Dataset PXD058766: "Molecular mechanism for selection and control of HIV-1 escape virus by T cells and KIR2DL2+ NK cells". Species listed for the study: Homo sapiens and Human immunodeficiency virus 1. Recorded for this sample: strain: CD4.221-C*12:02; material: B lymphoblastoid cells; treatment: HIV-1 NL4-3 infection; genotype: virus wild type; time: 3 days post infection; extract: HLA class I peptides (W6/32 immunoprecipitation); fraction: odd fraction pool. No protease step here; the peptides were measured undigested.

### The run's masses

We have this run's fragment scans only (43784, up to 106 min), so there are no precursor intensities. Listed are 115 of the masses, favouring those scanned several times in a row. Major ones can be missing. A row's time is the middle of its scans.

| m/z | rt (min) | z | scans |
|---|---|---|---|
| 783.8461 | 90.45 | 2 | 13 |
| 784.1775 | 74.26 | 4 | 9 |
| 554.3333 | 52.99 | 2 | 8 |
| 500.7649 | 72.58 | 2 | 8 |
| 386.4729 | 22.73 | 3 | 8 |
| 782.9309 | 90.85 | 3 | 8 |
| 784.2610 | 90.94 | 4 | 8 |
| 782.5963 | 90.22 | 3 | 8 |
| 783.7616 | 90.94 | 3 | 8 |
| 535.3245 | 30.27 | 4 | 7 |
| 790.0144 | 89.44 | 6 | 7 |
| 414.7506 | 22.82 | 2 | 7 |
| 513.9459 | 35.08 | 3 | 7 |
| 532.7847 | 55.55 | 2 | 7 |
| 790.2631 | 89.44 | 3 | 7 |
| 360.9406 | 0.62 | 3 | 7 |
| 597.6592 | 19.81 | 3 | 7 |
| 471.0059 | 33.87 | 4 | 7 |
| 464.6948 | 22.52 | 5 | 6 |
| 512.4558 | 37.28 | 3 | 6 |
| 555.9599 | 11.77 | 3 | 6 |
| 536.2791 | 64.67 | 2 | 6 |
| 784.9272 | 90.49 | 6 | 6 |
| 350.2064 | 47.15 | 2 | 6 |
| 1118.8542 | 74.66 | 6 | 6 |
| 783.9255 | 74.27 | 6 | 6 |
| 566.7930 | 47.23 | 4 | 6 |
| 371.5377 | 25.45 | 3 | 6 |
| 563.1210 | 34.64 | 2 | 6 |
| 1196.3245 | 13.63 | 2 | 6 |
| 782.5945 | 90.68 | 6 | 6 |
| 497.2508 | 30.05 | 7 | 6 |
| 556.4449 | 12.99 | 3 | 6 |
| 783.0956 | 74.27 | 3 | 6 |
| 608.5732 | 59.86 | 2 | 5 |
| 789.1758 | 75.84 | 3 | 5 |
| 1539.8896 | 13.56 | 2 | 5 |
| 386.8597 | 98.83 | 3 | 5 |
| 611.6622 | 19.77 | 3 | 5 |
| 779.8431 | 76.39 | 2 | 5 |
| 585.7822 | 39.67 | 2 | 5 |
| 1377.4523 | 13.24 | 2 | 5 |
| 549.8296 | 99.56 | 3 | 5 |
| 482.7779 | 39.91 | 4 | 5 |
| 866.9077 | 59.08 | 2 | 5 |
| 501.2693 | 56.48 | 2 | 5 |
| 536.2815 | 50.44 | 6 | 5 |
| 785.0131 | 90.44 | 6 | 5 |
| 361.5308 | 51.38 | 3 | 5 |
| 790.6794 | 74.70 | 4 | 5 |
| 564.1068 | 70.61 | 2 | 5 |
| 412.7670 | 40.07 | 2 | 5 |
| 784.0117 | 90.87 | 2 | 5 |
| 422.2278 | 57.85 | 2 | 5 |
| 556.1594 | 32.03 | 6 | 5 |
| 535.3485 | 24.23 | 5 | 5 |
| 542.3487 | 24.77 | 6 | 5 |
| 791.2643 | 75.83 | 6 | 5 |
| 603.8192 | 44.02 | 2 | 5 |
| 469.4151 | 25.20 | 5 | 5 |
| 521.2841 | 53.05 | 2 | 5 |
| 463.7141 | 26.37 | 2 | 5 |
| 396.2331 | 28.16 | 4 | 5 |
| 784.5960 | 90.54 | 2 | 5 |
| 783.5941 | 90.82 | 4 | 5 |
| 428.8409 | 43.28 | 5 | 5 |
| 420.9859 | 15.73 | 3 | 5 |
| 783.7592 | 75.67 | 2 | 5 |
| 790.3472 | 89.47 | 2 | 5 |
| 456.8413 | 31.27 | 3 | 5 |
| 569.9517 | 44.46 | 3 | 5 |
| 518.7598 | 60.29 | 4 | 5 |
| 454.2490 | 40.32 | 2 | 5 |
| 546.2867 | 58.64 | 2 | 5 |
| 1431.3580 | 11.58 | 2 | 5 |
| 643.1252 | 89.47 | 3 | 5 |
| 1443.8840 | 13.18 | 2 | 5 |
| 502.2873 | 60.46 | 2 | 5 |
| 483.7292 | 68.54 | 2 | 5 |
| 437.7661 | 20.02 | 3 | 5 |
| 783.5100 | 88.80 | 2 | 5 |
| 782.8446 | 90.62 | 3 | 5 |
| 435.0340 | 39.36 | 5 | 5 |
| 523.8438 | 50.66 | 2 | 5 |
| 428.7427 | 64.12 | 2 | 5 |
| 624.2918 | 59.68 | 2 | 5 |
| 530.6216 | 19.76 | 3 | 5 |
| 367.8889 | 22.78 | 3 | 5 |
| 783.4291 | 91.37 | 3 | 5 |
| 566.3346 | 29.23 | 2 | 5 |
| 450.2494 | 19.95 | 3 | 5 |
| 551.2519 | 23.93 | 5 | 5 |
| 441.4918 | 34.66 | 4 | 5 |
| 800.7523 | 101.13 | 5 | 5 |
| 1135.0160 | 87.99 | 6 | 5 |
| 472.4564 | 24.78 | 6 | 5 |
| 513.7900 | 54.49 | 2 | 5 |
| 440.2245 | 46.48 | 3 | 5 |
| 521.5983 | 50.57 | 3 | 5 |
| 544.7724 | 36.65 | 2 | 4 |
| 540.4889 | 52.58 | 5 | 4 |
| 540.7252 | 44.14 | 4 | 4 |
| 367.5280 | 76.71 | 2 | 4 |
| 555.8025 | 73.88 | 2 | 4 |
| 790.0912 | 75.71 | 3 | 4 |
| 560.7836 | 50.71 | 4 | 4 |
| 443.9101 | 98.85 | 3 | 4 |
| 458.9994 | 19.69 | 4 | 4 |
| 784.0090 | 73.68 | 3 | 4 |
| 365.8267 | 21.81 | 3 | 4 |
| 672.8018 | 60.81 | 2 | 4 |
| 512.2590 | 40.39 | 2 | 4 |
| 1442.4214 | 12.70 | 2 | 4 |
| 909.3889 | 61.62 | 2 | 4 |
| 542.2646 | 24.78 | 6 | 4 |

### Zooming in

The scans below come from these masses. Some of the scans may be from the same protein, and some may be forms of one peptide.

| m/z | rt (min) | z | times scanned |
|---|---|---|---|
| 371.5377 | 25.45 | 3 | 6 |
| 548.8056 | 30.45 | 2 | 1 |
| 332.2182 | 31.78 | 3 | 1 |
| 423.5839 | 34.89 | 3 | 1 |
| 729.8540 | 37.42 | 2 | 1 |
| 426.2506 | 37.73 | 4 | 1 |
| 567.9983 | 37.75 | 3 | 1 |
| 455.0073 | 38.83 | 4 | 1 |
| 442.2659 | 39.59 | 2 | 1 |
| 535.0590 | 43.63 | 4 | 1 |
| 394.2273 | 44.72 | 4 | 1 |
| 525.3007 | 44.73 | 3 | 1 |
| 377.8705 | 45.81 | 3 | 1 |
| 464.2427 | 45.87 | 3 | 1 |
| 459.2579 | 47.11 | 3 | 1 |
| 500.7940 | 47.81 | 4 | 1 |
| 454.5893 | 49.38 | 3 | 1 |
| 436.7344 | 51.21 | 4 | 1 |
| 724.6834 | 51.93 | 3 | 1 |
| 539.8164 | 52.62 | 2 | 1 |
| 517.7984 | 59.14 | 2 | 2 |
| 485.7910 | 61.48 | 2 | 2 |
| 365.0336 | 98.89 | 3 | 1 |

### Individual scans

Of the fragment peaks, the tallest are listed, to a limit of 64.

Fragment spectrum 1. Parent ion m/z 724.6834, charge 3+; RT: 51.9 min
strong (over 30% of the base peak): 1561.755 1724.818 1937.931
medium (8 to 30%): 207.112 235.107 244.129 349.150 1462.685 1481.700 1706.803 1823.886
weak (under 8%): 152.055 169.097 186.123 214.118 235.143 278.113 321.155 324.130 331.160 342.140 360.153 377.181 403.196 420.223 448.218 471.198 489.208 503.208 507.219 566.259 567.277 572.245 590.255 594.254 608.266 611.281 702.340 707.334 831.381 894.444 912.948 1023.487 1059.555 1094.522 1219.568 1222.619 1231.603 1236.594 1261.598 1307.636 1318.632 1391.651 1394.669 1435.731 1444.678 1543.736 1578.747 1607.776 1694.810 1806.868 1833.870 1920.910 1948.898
Assignments: y2 +PQ = 244.129, y3 +S = 331.160, y5 +GD = 503.208, y7 +AK = 702.340, y8 +E = 831.381, y12 = 1391.651, y13 +A = 1462.685, y14 +V = 1561.755, y15 +Y = 1724.818, y16 +V = 1823.886, y17 +N = 1937.931, b2 +AY = 235.107, b3 +N = 349.150, b4 +V = 448.218, b5 +Y = 611.281, y13-H2O = 1444.678, y14-H2O = 1543.736, y15-H2O = 1706.803, y16-NH3 = 1806.868, y17-NH3 = 1920.910, b5-NH3 = 594.254, a2 = 207.112, a3 = 321.155, a4 = 420.223, internal-KG = 186.123, internal-NV = 214.118, internal-YN = 278.113, internal-YNV = 377.181
Putative peptide: AYNVYVAERFQEAKGDSPQ
Confidence in the match: 99%
Source protein: Transcription factor A, mitochondrial (TFAM, Q00059)

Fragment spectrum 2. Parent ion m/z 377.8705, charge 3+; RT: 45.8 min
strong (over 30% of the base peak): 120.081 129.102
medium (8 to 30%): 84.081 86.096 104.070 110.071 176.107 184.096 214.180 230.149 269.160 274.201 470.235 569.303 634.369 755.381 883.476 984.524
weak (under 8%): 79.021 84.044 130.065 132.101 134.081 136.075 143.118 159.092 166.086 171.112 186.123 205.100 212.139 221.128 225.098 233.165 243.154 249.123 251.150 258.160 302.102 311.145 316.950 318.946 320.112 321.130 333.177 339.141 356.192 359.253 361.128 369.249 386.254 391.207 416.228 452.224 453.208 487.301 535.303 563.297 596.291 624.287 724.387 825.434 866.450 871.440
Assignments: y1 +L = 132.101, y2 +H = 269.160, y3 +S = 356.192, y4 +N = 470.235, y5 +V = 569.303, y6 +W = 755.381, y7 +K = 883.476, y8 +T = 984.524, b2 +FT = 249.123, b4 +KW = 563.297, y2-H2O = 251.150, y4-H2O = 452.224, y4-NH3 = 453.208, y7-NH3 = 866.450, a2 = 221.128, a4 = 535.303, internal-TK-H2O = 212.139, internal-SH = 225.098, internal-TK = 230.149, internal-NSH-H2O = 321.130, internal-NSH = 339.141, internal-TKW = 416.228, immonium K-NH3 = 84.081, immonium L/I = 86.096, immonium H = 110.071, immonium F = 120.081, immonium W = 159.092
Putative peptide: FTKWVNSHL
Confidence in the match: 99%
Source protein: Spectrin beta chain, non-erythrocytic 1 (SPTBN1, Q01082) (or a close relative)

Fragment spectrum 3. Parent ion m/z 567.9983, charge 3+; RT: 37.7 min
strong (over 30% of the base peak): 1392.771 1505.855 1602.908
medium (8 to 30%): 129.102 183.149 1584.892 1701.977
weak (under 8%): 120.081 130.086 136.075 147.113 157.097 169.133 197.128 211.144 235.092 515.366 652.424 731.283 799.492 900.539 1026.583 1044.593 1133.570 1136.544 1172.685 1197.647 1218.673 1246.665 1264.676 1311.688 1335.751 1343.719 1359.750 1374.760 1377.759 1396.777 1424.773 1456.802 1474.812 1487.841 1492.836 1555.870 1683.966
Assignments: y1 +K = 147.113, y4 +RVI = 515.366, y5 +H = 652.424, y6 +F = 799.492, y7 +T = 900.539, y9 +GS = 1044.593, y10 +K = 1172.685, y11 +Y = 1335.751, y12 +G = 1392.771, y13 +I = 1505.855, y14 +P = 1602.908, b2 +VP = 197.128, b12 = 1343.719, b14 +VI = 1555.870, y1-H2O = 129.102, y1-NH3 = 130.086, y9-H2O = 1026.583, y12-H2O = 1374.760, y13-H2O = 1487.841, y14-H2O = 1584.892, b13-H2O = 1424.773, a2 = 169.133, prec = 1701.977, internal-PI-CO = 183.149, internal-PI = 211.144, immonium F = 120.081, immonium Y = 136.075
Putative peptide: VPIGYKGSTFHRVIK
Confidence in the match: 99%
Source protein: Peptidyl-prolyl cis-trans isomerase H (PPIH, O43447)

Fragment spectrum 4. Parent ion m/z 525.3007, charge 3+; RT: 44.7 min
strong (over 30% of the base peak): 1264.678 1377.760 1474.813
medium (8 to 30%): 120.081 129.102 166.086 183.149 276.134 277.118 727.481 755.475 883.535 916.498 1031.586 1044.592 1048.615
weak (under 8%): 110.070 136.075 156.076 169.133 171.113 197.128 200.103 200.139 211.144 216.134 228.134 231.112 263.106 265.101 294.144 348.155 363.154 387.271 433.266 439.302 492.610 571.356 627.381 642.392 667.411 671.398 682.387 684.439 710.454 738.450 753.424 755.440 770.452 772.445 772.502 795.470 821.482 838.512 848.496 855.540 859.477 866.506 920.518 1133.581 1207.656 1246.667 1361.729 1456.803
Compared with scan 3, this peptide measures about 128.09 Da lighter. Recurring here: scan 3's b2. Shifted by that mass: that scan's y4 to 387.271 (y3 here), y6 to 671.398 (y5 here), y7 to 772.445 (y6 here), y9 to 916.498 (y8 here), y10 to 1044.592 (y9 here).
Assignments: y3 +RVI = 387.271, y5 +FH = 671.398, y6 +T = 772.445, y7 +S = 859.477, y8 +G = 916.498, y9 +K = 1044.592, y10 +Y = 1207.656, y11 +G = 1264.678, y12 +I = 1377.760, y13 +P = 1474.813, b2 +VP = 197.128, y11-H2O = 1246.667, y13-H2O = 1456.803, a2 = 169.133, internal-IG = 171.113, internal-PI-CO = 183.149, internal-PI = 211.144, immonium H = 110.070, immonium F = 120.081, immonium Y = 136.075
Putative peptide: VPIGYKGSTFHRVI
Confidence in the match: 99%
Source protein: Peptidyl-prolyl cis-trans isomerase H (PPIH, O43447)
Apparently also in the isolation window: KSKLNLAQF, charge 2, m/z 524.81; its peaks: y1 = 166.086, b2 = 216.134, y2 = 294.144, b5 = 571.356, b6 = 684.439, b7 = 755.475, b8 = 883.535, y8 = 920.518

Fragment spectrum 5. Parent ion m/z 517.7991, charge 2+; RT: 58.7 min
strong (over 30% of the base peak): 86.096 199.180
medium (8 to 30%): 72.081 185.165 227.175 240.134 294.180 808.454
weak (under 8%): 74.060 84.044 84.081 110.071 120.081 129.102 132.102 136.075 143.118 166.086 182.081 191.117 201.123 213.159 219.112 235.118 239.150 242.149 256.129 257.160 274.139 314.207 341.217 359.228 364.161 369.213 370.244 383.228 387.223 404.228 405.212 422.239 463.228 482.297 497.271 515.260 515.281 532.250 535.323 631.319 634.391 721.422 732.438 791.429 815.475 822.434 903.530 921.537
Assignments: y1 +F = 166.086, y2 +K = 294.180, y3 +Q = 422.239, y4 +I = 535.323, y5 +V = 634.391, b2 +IS = 201.123, y3-H2O = 404.228, y3-NH3 = 405.212, internal-VIQ = 341.217, internal-IQK = 370.244, immonium V = 72.081, immonium E-H2O = 84.044, immonium K-NH3 = 84.081, immonium L/I = 86.096, immonium F = 120.081
Putative peptide: ISEAVIQKF
Confidence in the match: 95%
Source protein: Guanine deaminase (GDA, Q9Y2T3)

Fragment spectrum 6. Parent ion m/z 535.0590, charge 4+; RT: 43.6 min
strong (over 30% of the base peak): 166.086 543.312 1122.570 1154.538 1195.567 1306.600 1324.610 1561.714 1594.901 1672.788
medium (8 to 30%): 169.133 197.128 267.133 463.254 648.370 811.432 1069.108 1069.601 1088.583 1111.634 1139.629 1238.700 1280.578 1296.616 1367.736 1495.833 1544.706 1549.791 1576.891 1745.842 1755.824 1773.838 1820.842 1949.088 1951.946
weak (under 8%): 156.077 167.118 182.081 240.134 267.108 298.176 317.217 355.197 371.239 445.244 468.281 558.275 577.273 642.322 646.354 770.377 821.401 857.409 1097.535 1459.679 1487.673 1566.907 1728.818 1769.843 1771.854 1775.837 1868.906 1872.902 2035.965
Assignments: y3 +KLG = 317.217, y5 +PE = 543.312, b2 +HE = 267.108, b9 = 1139.629, b10 +V = 1238.700, b11 +E = 1367.736, b12 +K = 1495.833, b13 +V = 1594.901, b16 +PEK = 1949.088, b13-H2O = 1576.891, a9 = 1111.634, a13 = 1566.907, prec(2+) = 1069.108, prec(2+) isotope = 1069.601
Putative peptide: HEVKLRNYVVEKVPEKLG
Confidence in the match: 90%
Source protein: L-amino-acid oxidase (IL4I1, Q96RQ9)

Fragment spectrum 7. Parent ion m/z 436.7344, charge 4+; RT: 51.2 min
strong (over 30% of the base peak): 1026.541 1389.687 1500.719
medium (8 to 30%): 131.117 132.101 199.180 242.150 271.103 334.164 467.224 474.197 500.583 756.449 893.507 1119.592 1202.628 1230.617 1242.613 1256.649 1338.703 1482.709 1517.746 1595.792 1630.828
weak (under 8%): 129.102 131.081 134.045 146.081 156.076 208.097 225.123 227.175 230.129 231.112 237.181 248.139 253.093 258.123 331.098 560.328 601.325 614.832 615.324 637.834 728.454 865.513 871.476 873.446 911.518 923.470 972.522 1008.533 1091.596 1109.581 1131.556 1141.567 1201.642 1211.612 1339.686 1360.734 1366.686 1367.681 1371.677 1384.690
Assignments: y1 +D = 134.045, y2 +H = 271.103, y4 +PV = 467.224, y8 = 1026.541, y9 +D = 1141.567, y10 +T = 1242.613, y11 +F = 1389.687, y12 +Q = 1517.746, y13 +L = 1630.828, b2 +LL = 227.175, y2-H2O = 253.093, y8-H2O = 1008.533, y11-H2O = 1371.677, y12-NH3 = 1500.719, a2 = 199.180, internal-LQ = 242.150, internal-KRFQ = 560.328
Putative peptide: LLQFTDKRFQPVHD
Confidence in the match: 99%
Source protein: Ras-related protein Rab-2A (RAB2A, P61019) (or a close relative)

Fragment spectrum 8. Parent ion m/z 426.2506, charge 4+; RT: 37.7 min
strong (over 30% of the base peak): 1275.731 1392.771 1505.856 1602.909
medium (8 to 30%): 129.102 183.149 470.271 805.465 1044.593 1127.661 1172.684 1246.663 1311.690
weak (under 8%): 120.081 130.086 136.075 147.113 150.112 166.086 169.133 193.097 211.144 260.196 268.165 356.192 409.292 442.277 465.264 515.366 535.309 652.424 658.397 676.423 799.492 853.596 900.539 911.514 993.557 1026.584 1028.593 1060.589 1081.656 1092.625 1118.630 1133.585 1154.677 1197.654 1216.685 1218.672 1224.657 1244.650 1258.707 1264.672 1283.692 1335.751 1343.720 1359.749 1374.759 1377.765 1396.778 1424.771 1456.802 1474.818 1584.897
The same neutral mass as scan 3, at another charge and at about the same time. The peaks in common include scan 3's y6, y7, y9, y10, y11, y12, y13 and y14.
Assignments: y1 +K = 147.113, y2 +I = 260.196, y4 +RV = 515.366, y5 +H = 652.424, y6 +F = 799.492, y7 +T = 900.539, y9 +GS = 1044.593, y10 +K = 1172.684, y11 +Y = 1335.751, y12 +G = 1392.771, y13 +I = 1505.856, y14 +P = 1602.909, b6 = 658.397, b12 = 1343.720, y1-H2O = 129.102, y1-NH3 = 130.086, y9-H2O = 1026.584, y10-H2O = 1154.677, y12-H2O = 1374.759, y14-H2O = 1584.897, b13-H2O = 1424.771, a2 = 169.133, internal-PI-CO = 183.149, internal-PI = 211.144, internal-PIG = 268.165, immonium F = 120.081, immonium Y = 136.075
Putative peptide: VPIGYKGSTFHRVIK
Confidence in the match: 99%
Source protein: Peptidyl-prolyl cis-trans isomerase H (PPIH, O43447)
Apparently also in the isolation window: RAIEERRVVF, charge 3, m/z 425.58; its peaks: y1 = 166.086, b4 = 470.271, y5 = 676.423, y6 = 805.465, b7 = 911.514, y9 = 1118.630

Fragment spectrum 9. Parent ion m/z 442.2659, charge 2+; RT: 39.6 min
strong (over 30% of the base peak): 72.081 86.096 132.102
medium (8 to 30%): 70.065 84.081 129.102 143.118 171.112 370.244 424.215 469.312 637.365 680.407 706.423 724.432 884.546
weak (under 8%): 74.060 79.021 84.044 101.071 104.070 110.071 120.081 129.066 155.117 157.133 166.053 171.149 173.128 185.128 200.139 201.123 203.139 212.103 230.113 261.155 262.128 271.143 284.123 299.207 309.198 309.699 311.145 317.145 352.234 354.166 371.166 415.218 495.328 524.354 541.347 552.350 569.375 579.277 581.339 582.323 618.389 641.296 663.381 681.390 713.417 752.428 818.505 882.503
Assignments: y1 +L = 132.102, y2 +A = 203.139, y4 +PD = 415.218, b3 +KLG = 299.207, b5 +GI = 469.312, b7 +PD = 681.390, b8 +A = 752.428, y2-H2O = 185.128, b7-H2O = 663.381, a8 = 724.432, internal-PDA = 284.123, immonium P = 70.065, immonium K-NH3 = 84.081, immonium L/I = 86.096
Putative peptide: KLGGIPDAL
Confidence in the match: 70%
Source protein: Programmed cell death protein 2-like (PDCD2L, Q9BRP1), if the peptide is right

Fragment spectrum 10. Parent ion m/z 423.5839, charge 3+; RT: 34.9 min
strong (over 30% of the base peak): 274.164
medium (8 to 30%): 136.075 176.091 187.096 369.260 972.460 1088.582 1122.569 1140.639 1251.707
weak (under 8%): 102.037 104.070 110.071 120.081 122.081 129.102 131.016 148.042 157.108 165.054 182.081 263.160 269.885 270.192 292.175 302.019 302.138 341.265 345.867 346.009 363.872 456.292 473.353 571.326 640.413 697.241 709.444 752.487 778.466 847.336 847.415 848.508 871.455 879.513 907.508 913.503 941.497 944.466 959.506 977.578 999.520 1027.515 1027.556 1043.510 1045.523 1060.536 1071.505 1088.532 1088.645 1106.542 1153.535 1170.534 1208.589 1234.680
Assignments: y1 +Y = 182.081, y6 = 871.455, y7 +R = 1027.556, y8 +I = 1140.639, immonium H = 110.071, immonium Y = 136.075
Putative peptide: KIRPLWRHY
Confidence in the match: 90%
Source protein: ADP-ribosylation factor 1 (ARF1, P84077) (or a close relative)

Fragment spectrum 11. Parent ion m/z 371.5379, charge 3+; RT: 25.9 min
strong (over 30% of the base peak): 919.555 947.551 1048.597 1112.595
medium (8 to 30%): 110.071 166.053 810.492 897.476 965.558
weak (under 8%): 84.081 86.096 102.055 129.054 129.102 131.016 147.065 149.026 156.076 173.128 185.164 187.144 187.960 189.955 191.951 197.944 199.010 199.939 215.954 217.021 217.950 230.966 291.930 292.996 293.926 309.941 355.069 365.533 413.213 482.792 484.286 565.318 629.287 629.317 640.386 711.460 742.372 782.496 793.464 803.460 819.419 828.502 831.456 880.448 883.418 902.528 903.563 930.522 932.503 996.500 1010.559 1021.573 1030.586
Assignments: y1 +M[Oxidation] = 166.053, y5 = 629.317, b4 = 484.286, b5 +R = 640.386, b7 +VA = 810.492, b8 +H = 947.551, y1-CH4SO = 102.055, y5-CH4SO = 565.318, y7-NH3 = 883.418, y8-NH3 = 996.500, b7-NH3 = 793.464, b8-NH3 = 930.522, a2 = 185.164, a7 = 782.496, a8 = 919.555, prec-H2O(3+) = 365.533, prec = 1112.595, immonium L/I = 86.096, immonium H = 110.071
Putative peptide: VIRDRVAHM[Oxidation]
Confidence in the match: 99%
Source protein: Spectrin beta chain, non-erythrocytic 1 (SPTBN1, Q01082)

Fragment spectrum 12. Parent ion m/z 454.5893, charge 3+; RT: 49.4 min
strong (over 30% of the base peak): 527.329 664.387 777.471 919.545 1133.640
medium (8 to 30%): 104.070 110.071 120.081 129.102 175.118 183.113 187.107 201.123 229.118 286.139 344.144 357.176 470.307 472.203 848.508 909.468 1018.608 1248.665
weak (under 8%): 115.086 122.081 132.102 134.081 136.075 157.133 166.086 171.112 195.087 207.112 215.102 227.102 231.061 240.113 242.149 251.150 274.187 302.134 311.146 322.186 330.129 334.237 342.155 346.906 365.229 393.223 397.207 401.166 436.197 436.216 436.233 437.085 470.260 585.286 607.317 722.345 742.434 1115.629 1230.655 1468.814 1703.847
Assignments: y1 +R = 175.118, y2 +V = 274.187, y4 +PV = 470.307, y5 +G = 527.329, y6 +H = 664.387, y7 +L = 777.471, y8 +A = 848.508, y9 +A = 919.545, y10 +V = 1018.608, y11 +D = 1133.640, y12 +D = 1248.665, b2 +LD = 229.118, b3 +D = 344.144, b6 +VAA = 585.286, y11-H2O = 1115.629, y12-H2O = 1230.655, a2 = 201.123, internal-VA = 171.112, internal-DV-CO = 187.107, internal-HG = 195.087, internal-DV = 215.102, internal-DD = 231.061, internal-VAA = 242.149, internal-LH = 251.150, internal-DVA = 286.139, internal-ALH = 322.186, internal-DDV = 330.129, internal-DVAA = 357.176, internal-AALH = 393.223, internal-DDVA = 401.166, immonium H = 110.071
Putative peptide: LDDVAALHGPVVR
Confidence in the match: 99%
Source protein: L-amino-acid oxidase (IL4I1, Q96RQ9)

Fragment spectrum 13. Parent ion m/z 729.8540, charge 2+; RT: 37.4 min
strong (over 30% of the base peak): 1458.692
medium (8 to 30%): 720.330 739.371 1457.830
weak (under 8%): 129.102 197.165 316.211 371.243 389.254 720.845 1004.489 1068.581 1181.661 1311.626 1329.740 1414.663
Assignments: y6 = 739.371, b6 = 720.330, b8 +QR = 1004.489, prec-H2O(2+) = 720.845, prec = 1458.692
Putative peptide: YARDVDQRSTTF
Confidence in the match: 60%
Source protein: COP9 signalosome complex subunit 1 (GPS1, Q13098), if the peptide is right

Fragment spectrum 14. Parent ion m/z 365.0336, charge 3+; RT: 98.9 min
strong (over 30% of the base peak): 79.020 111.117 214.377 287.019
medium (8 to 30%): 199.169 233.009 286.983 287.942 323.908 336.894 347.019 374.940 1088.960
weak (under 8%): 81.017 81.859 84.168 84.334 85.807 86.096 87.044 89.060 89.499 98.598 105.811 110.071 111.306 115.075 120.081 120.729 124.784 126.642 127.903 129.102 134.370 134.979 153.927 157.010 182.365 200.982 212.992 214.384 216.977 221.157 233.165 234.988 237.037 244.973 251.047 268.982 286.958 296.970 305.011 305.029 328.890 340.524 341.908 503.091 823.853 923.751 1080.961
Assignments: none made
Putative peptide: no confident match

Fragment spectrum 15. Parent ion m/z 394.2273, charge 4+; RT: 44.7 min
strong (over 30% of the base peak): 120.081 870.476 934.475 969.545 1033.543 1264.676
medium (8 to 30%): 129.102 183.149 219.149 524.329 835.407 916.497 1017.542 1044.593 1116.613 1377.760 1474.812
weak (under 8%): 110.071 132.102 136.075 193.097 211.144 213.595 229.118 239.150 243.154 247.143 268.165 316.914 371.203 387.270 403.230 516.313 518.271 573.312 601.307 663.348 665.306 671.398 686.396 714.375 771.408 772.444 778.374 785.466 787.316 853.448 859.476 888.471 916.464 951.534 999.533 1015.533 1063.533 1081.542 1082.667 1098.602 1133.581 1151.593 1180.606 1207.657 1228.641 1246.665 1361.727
The same neutral mass as scan 4, at another charge and at about the same time. The peaks in common include scan 4's y6, y7, y8, y9, y10, y11, y12 and y13.
Assignments: y1 +I = 132.102, y3 +RV = 387.270, y4 +H = 524.329, y5 +F = 671.398, y6 +T = 772.444, y7 +S = 859.476, y8 +G = 916.497, y9 +K = 1044.593, y10 +Y = 1207.657, y11 +G = 1264.676, y12 +I = 1377.760, y13 +P = 1474.812, y11-H2O = 1246.665, internal-PI-CO = 183.149, internal-PI = 211.144, internal-PIG = 268.165, immonium H = 110.071, immonium F = 120.081, immonium Y = 136.075
Putative peptide: VPIGYKGSTFHRVI
Confidence in the match: 99%
Source protein: Peptidyl-prolyl cis-trans isomerase H (PPIH, O43447)
Apparently also in the isolation window: FVRDM[Oxidation]IREV, charge 3, m/z 394.21; its peaks: b2 = 247.143, y3 = 403.230, y4 = 516.313, b4 = 518.271, y5 = 663.348, b5 = 665.306, y6 = 778.374, y7 = 934.475, y8 = 1033.543, b8 = 1063.533

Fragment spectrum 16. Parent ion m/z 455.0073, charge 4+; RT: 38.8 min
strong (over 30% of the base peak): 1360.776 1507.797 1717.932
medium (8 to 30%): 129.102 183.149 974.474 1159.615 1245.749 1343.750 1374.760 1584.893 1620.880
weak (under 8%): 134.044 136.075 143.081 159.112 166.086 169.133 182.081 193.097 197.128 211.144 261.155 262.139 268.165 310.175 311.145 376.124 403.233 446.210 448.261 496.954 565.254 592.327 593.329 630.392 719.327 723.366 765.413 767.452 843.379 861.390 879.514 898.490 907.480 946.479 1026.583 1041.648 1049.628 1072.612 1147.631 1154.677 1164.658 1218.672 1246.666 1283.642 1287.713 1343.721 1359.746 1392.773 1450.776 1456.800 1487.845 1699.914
Against scan 8, this peptide measures about 115.03 Da heavier. Recurring here: scan 8's b12. Shifted by that mass: scan 8's y1 to 262.139 (y2 here), y4 to 630.392 (y5 here), y5 to 767.452 (y6 here), y9 to 1159.615 (y10 here), y10 to 1287.713 (y11 here).
Assignments: y1 +D = 134.044, y2 +K = 262.139, y5 +RVI = 630.392, y6 +H = 767.452, y10 = 1159.615, y11 +K = 1287.713, y12 +Y = 1450.776, y13 +G = 1507.797, y14 +I = 1620.880, y15 +P = 1717.932, b2 +VP = 197.128, b12 = 1343.721, y15-H2O = 1699.914, a2 = 169.133, internal-PIG = 268.165, immonium Y = 136.075
Putative peptide: VPIGYKGSTFHRVIKD
Confidence in the match: 99%
Source protein: Peptidyl-prolyl cis-trans isomerase H (PPIH, O43447)

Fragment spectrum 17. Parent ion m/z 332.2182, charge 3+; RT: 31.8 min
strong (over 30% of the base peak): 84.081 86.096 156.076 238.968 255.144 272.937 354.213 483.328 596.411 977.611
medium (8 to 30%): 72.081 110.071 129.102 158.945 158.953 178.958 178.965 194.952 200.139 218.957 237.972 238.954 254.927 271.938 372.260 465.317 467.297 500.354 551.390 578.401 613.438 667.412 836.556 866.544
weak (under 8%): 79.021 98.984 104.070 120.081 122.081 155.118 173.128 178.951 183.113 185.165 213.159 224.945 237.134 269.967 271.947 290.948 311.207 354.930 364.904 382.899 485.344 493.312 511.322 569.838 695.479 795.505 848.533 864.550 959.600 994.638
Assignments: y1 +H = 156.076, y2 +V = 255.144, y3 +V = 354.213, y4 +L = 467.297, y6 +SL = 667.412, y7 +K = 795.505, y8 +A = 866.544, b2 +KA = 200.139, y2-H2O = 237.134, y8-H2O = 848.533, b2-NH3 = 183.113, b3-NH3 = 311.207, b5-NH3 = 511.322, prec = 994.638, immonium V = 72.081, immonium K-NH3 = 84.081, immonium L/I = 86.096, immonium H = 110.071
Putative peptide: KAKSLLVVH
Confidence in the match: 99%
Source protein: Glutaredoxin-3 (GLRX3, O76003)

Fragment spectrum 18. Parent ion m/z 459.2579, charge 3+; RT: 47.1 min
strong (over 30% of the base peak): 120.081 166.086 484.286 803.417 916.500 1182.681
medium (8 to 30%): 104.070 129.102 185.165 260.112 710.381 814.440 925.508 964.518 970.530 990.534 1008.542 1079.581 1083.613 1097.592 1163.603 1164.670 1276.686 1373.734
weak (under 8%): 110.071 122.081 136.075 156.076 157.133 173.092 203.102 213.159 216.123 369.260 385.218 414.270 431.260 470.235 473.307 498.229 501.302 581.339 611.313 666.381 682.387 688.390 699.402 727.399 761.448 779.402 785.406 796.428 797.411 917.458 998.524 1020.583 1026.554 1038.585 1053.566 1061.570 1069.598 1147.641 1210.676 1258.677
Assignments: y1 +F = 166.086, y6 = 666.381, y10 = 1163.603, y11 +I = 1276.686, b2 +VI = 213.159, b3 +R = 369.260, b4 +D = 484.286, b5 +P = 581.339, b6 +E = 710.381, b7 +S = 797.411, b8 +K = 925.508, b9 +T = 1026.554, b10 +A = 1097.592, b11 +I = 1210.676, y11-H2O = 1258.677, b7-H2O = 779.402, b9-H2O = 1008.542, b10-H2O = 1079.581, a2 = 185.165, a6 = 682.387, a10 = 1069.598, a11 = 1182.681, internal-TA = 173.092, internal-IRD = 385.218, internal-KTAI = 414.270, internal-RDPE = 498.229, immonium F = 120.081
Putative peptide: VIRDPESKTAIF
Confidence in the match: 99%
Source protein: Histone-lysine N-methyltransferase SETDB2 (SETDB2, Q96T68)

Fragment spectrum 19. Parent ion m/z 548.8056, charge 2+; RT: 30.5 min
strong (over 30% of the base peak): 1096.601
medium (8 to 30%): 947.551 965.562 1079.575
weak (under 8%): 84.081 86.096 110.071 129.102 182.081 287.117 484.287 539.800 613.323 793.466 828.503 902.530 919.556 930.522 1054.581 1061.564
Relative to scan 11, the neutral mass is about 16.00 Da lighter. The peaks in common include that scan's b4 and b8. Shifted by that mass: scan 11's y5 to 613.323.
Assignments: y2 +HM = 287.117, y5 +RVA = 613.323, b4 = 484.287, b8 = 947.551, b7-NH3 = 793.466, b8-NH3 = 930.522, a8 = 919.556, prec-H2O(2+) = 539.800, prec = 1096.601, immonium L/I = 86.096, immonium H = 110.071
Putative peptide: VIRDRVAHM
Confidence in the match: 90%
Source protein: Spectrin beta chain, non-erythrocytic 1 (SPTBN1, Q01082)

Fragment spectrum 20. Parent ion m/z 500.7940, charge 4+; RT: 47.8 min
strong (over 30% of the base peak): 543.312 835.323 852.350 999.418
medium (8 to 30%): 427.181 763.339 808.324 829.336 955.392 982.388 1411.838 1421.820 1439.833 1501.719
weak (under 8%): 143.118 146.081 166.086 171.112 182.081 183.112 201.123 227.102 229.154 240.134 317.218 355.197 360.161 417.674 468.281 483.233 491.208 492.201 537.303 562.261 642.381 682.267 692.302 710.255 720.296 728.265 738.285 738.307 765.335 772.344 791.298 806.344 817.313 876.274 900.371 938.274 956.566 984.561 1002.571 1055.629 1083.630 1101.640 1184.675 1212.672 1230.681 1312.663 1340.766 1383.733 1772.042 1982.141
Against scan 6, the neutral mass is about 137.06 Da lighter. The peaks in common include scan 6's y3 and y5. Moved by the same mass: scan 6's b9 to 1002.571 (b8 here), b10 to 1101.640 (b9 here), b11 to 1230.681 (b10 here).
Assignments: y3 +KLG = 317.218, y5 +PE = 543.312, y6 +V = 642.381, y15 = 1772.042, b8 = 1002.571, b9 +V = 1101.640, b10 +E = 1230.681, y2-H2O = 171.112, b8-H2O = 984.561, b9-H2O = 1083.630, b10-H2O = 1212.672, b11-H2O = 1340.766, b12-H2O = 1439.833, a2 = 201.123
Putative peptide: EVKLRNYVVEKVPEKLG
Confidence in the match: 90%
Source protein: L-amino-acid oxidase (IL4I1, Q96RQ9)

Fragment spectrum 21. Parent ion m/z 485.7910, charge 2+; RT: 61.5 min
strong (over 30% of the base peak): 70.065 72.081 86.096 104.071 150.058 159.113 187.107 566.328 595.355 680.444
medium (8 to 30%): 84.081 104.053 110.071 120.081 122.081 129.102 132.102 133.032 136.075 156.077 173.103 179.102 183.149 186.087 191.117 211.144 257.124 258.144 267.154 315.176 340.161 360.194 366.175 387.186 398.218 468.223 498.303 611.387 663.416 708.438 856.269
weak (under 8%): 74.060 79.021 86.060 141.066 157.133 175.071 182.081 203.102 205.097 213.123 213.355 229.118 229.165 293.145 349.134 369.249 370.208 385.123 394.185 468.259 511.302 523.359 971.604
Assignments: y1 +M = 150.058, y3 +PI = 360.194, b2 +NA = 186.087, b3 +A = 257.124, b5 +KI = 498.303, b6 +L = 611.387, b7 +P = 708.438, a7 = 680.444, immonium P = 70.065, immonium K-NH3 = 84.081, immonium L/I = 86.096, immonium M = 104.053
Putative peptide: NAAKILPIM
Confidence in the match: 99%
Source protein: Serine/threonine-protein phosphatase 2A 56 kDa regulatory subunit gamma isoform (PPP2R5C, Q13362)

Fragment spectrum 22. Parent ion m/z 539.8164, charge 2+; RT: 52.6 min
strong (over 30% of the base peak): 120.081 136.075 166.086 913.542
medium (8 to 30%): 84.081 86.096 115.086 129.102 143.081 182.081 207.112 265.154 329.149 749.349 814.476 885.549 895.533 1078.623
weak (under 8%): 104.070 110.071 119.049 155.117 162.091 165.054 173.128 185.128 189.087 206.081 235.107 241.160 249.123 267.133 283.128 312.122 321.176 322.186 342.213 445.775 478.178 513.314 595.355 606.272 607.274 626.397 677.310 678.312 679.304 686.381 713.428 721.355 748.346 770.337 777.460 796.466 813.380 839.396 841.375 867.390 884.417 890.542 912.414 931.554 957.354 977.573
Assignments: y1 +F = 166.086, y2 +V = 265.154, y6 = 777.460, y7 +I = 890.542, y7(2+) = 445.775, y8 +S = 977.573, b2 +TS = 189.087, b6 = 686.381, b7 +K = 814.476, b8 +V = 913.542, b7-H2O = 796.466, b8-H2O = 895.533, a8 = 885.549, prec = 1078.623, internal-DRLK = 513.314, immonium K-NH3 = 84.081, immonium L/I = 86.096, immonium F = 120.081
Putative peptide: TSIDRLKVF
Confidence in the match: 99%
Source protein: Apolipoprotein L3 (APOL3, O95236)

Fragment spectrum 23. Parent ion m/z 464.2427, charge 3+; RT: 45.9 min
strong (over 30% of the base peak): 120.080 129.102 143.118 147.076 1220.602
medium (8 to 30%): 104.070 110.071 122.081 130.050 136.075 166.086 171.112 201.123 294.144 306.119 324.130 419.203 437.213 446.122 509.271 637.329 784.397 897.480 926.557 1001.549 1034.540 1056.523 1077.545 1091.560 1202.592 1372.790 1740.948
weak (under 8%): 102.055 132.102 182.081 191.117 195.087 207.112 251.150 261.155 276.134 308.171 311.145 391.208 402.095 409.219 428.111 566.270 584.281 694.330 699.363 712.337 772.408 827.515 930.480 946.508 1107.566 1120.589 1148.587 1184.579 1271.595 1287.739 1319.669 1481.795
Assignments: y1 +Q = 147.076, y2 +F = 294.144, y4 +KS = 509.271, y5 +Q = 637.329, y6 +F = 784.397, y7 +L = 897.480, y8 +H = 1034.540, y9 +G = 1091.560, y10 +E = 1220.602, y11 +V = 1319.669, b2 +AV = 171.112, y1-NH3 = 130.050, y2-H2O = 276.134, y10-H2O = 1202.592, a2 = 143.118, internal-GH = 195.087, internal-HL = 251.150, internal-EGH-H2O = 306.119, internal-GHL = 308.171, internal-EGH = 324.130, internal-EGHL = 437.213, immonium E = 102.055, immonium H = 110.071, immonium F = 120.080
Putative peptide: AVEGHLFQKSFQ
Confidence in the match: 99%
Source protein: Teneurin-2 (TENM2, Q9NT68)

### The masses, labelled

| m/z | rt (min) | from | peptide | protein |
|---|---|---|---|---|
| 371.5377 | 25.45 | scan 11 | VIRDRVAHM[Oxidation] | SPTBN1 |
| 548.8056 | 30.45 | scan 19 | VIRDRVAHM | SPTBN1 |
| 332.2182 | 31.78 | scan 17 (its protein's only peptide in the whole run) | KAKSLLVVH | GLRX3 (rests on one peptide) |
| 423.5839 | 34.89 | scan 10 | KIRPLWRHY | ARF1 (or a close relative) |
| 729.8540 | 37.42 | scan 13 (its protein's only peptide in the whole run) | YARDVDQRSTTF (uncertain) | GPS1, if the peptide is right (rests on one peptide) |
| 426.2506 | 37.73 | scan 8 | VPIGYKGSTFHRVIK | PPIH |
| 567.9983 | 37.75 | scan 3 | VPIGYKGSTFHRVIK | PPIH |
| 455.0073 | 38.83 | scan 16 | VPIGYKGSTFHRVIKD | PPIH |
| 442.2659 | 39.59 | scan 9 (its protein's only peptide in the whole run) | KLGGIPDAL (uncertain) | PDCD2L, if the peptide is right (rests on one peptide) |
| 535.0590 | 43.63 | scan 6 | HEVKLRNYVVEKVPEKLG | IL4I1 |
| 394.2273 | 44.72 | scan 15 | VPIGYKGSTFHRVI | PPIH |
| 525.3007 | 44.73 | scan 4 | VPIGYKGSTFHRVI | PPIH |
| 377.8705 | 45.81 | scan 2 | FTKWVNSHL | SPTBN1 (or a close relative) |
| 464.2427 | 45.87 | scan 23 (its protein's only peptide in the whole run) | AVEGHLFQKSFQ | TENM2 (rests on one peptide) |
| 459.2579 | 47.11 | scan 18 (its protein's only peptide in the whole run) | VIRDPESKTAIF | SETDB2 (rests on one peptide) |
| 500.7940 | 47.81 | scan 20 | EVKLRNYVVEKVPEKLG | IL4I1 |
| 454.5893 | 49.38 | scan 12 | LDDVAALHGPVVR | IL4I1 |
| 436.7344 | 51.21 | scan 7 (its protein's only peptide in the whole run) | LLQFTDKRFQPVHD | RAB2A (or a close relative) (rests on one peptide) |
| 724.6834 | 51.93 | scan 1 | AYNVYVAERFQEAKGDSPQ | TFAM |
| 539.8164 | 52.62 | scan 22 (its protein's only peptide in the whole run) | TSIDRLKVF | APOL3 (rests on one peptide) |
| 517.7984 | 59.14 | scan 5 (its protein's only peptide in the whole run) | ISEAVIQKF | GDA (rests on one peptide) |
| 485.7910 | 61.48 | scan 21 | NAAKILPIM | PPP2R5C |
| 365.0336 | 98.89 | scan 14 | no label | - |

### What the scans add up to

- Scans 2, 11 and 19: 2 peptides of Spectrin beta chain, non-erythrocytic 1 (SPTBN1, Q01082). These scans cover residues 60-68 and 608-616 of its 2364 residues. 1 of the peptides could also come from a close relative.
- Scans 3, 4, 8, 15 and 16: 3 peptides of Peptidyl-prolyl cis-trans isomerase H (PPIH, O43447). These scans cover residues 56-71 of its 177 residues.
- Scans 6, 12 and 20: 3 peptides of L-amino-acid oxidase (IL4I1, Q96RQ9). These scans cover residues 150-167 and 420-432 of its 567 residues.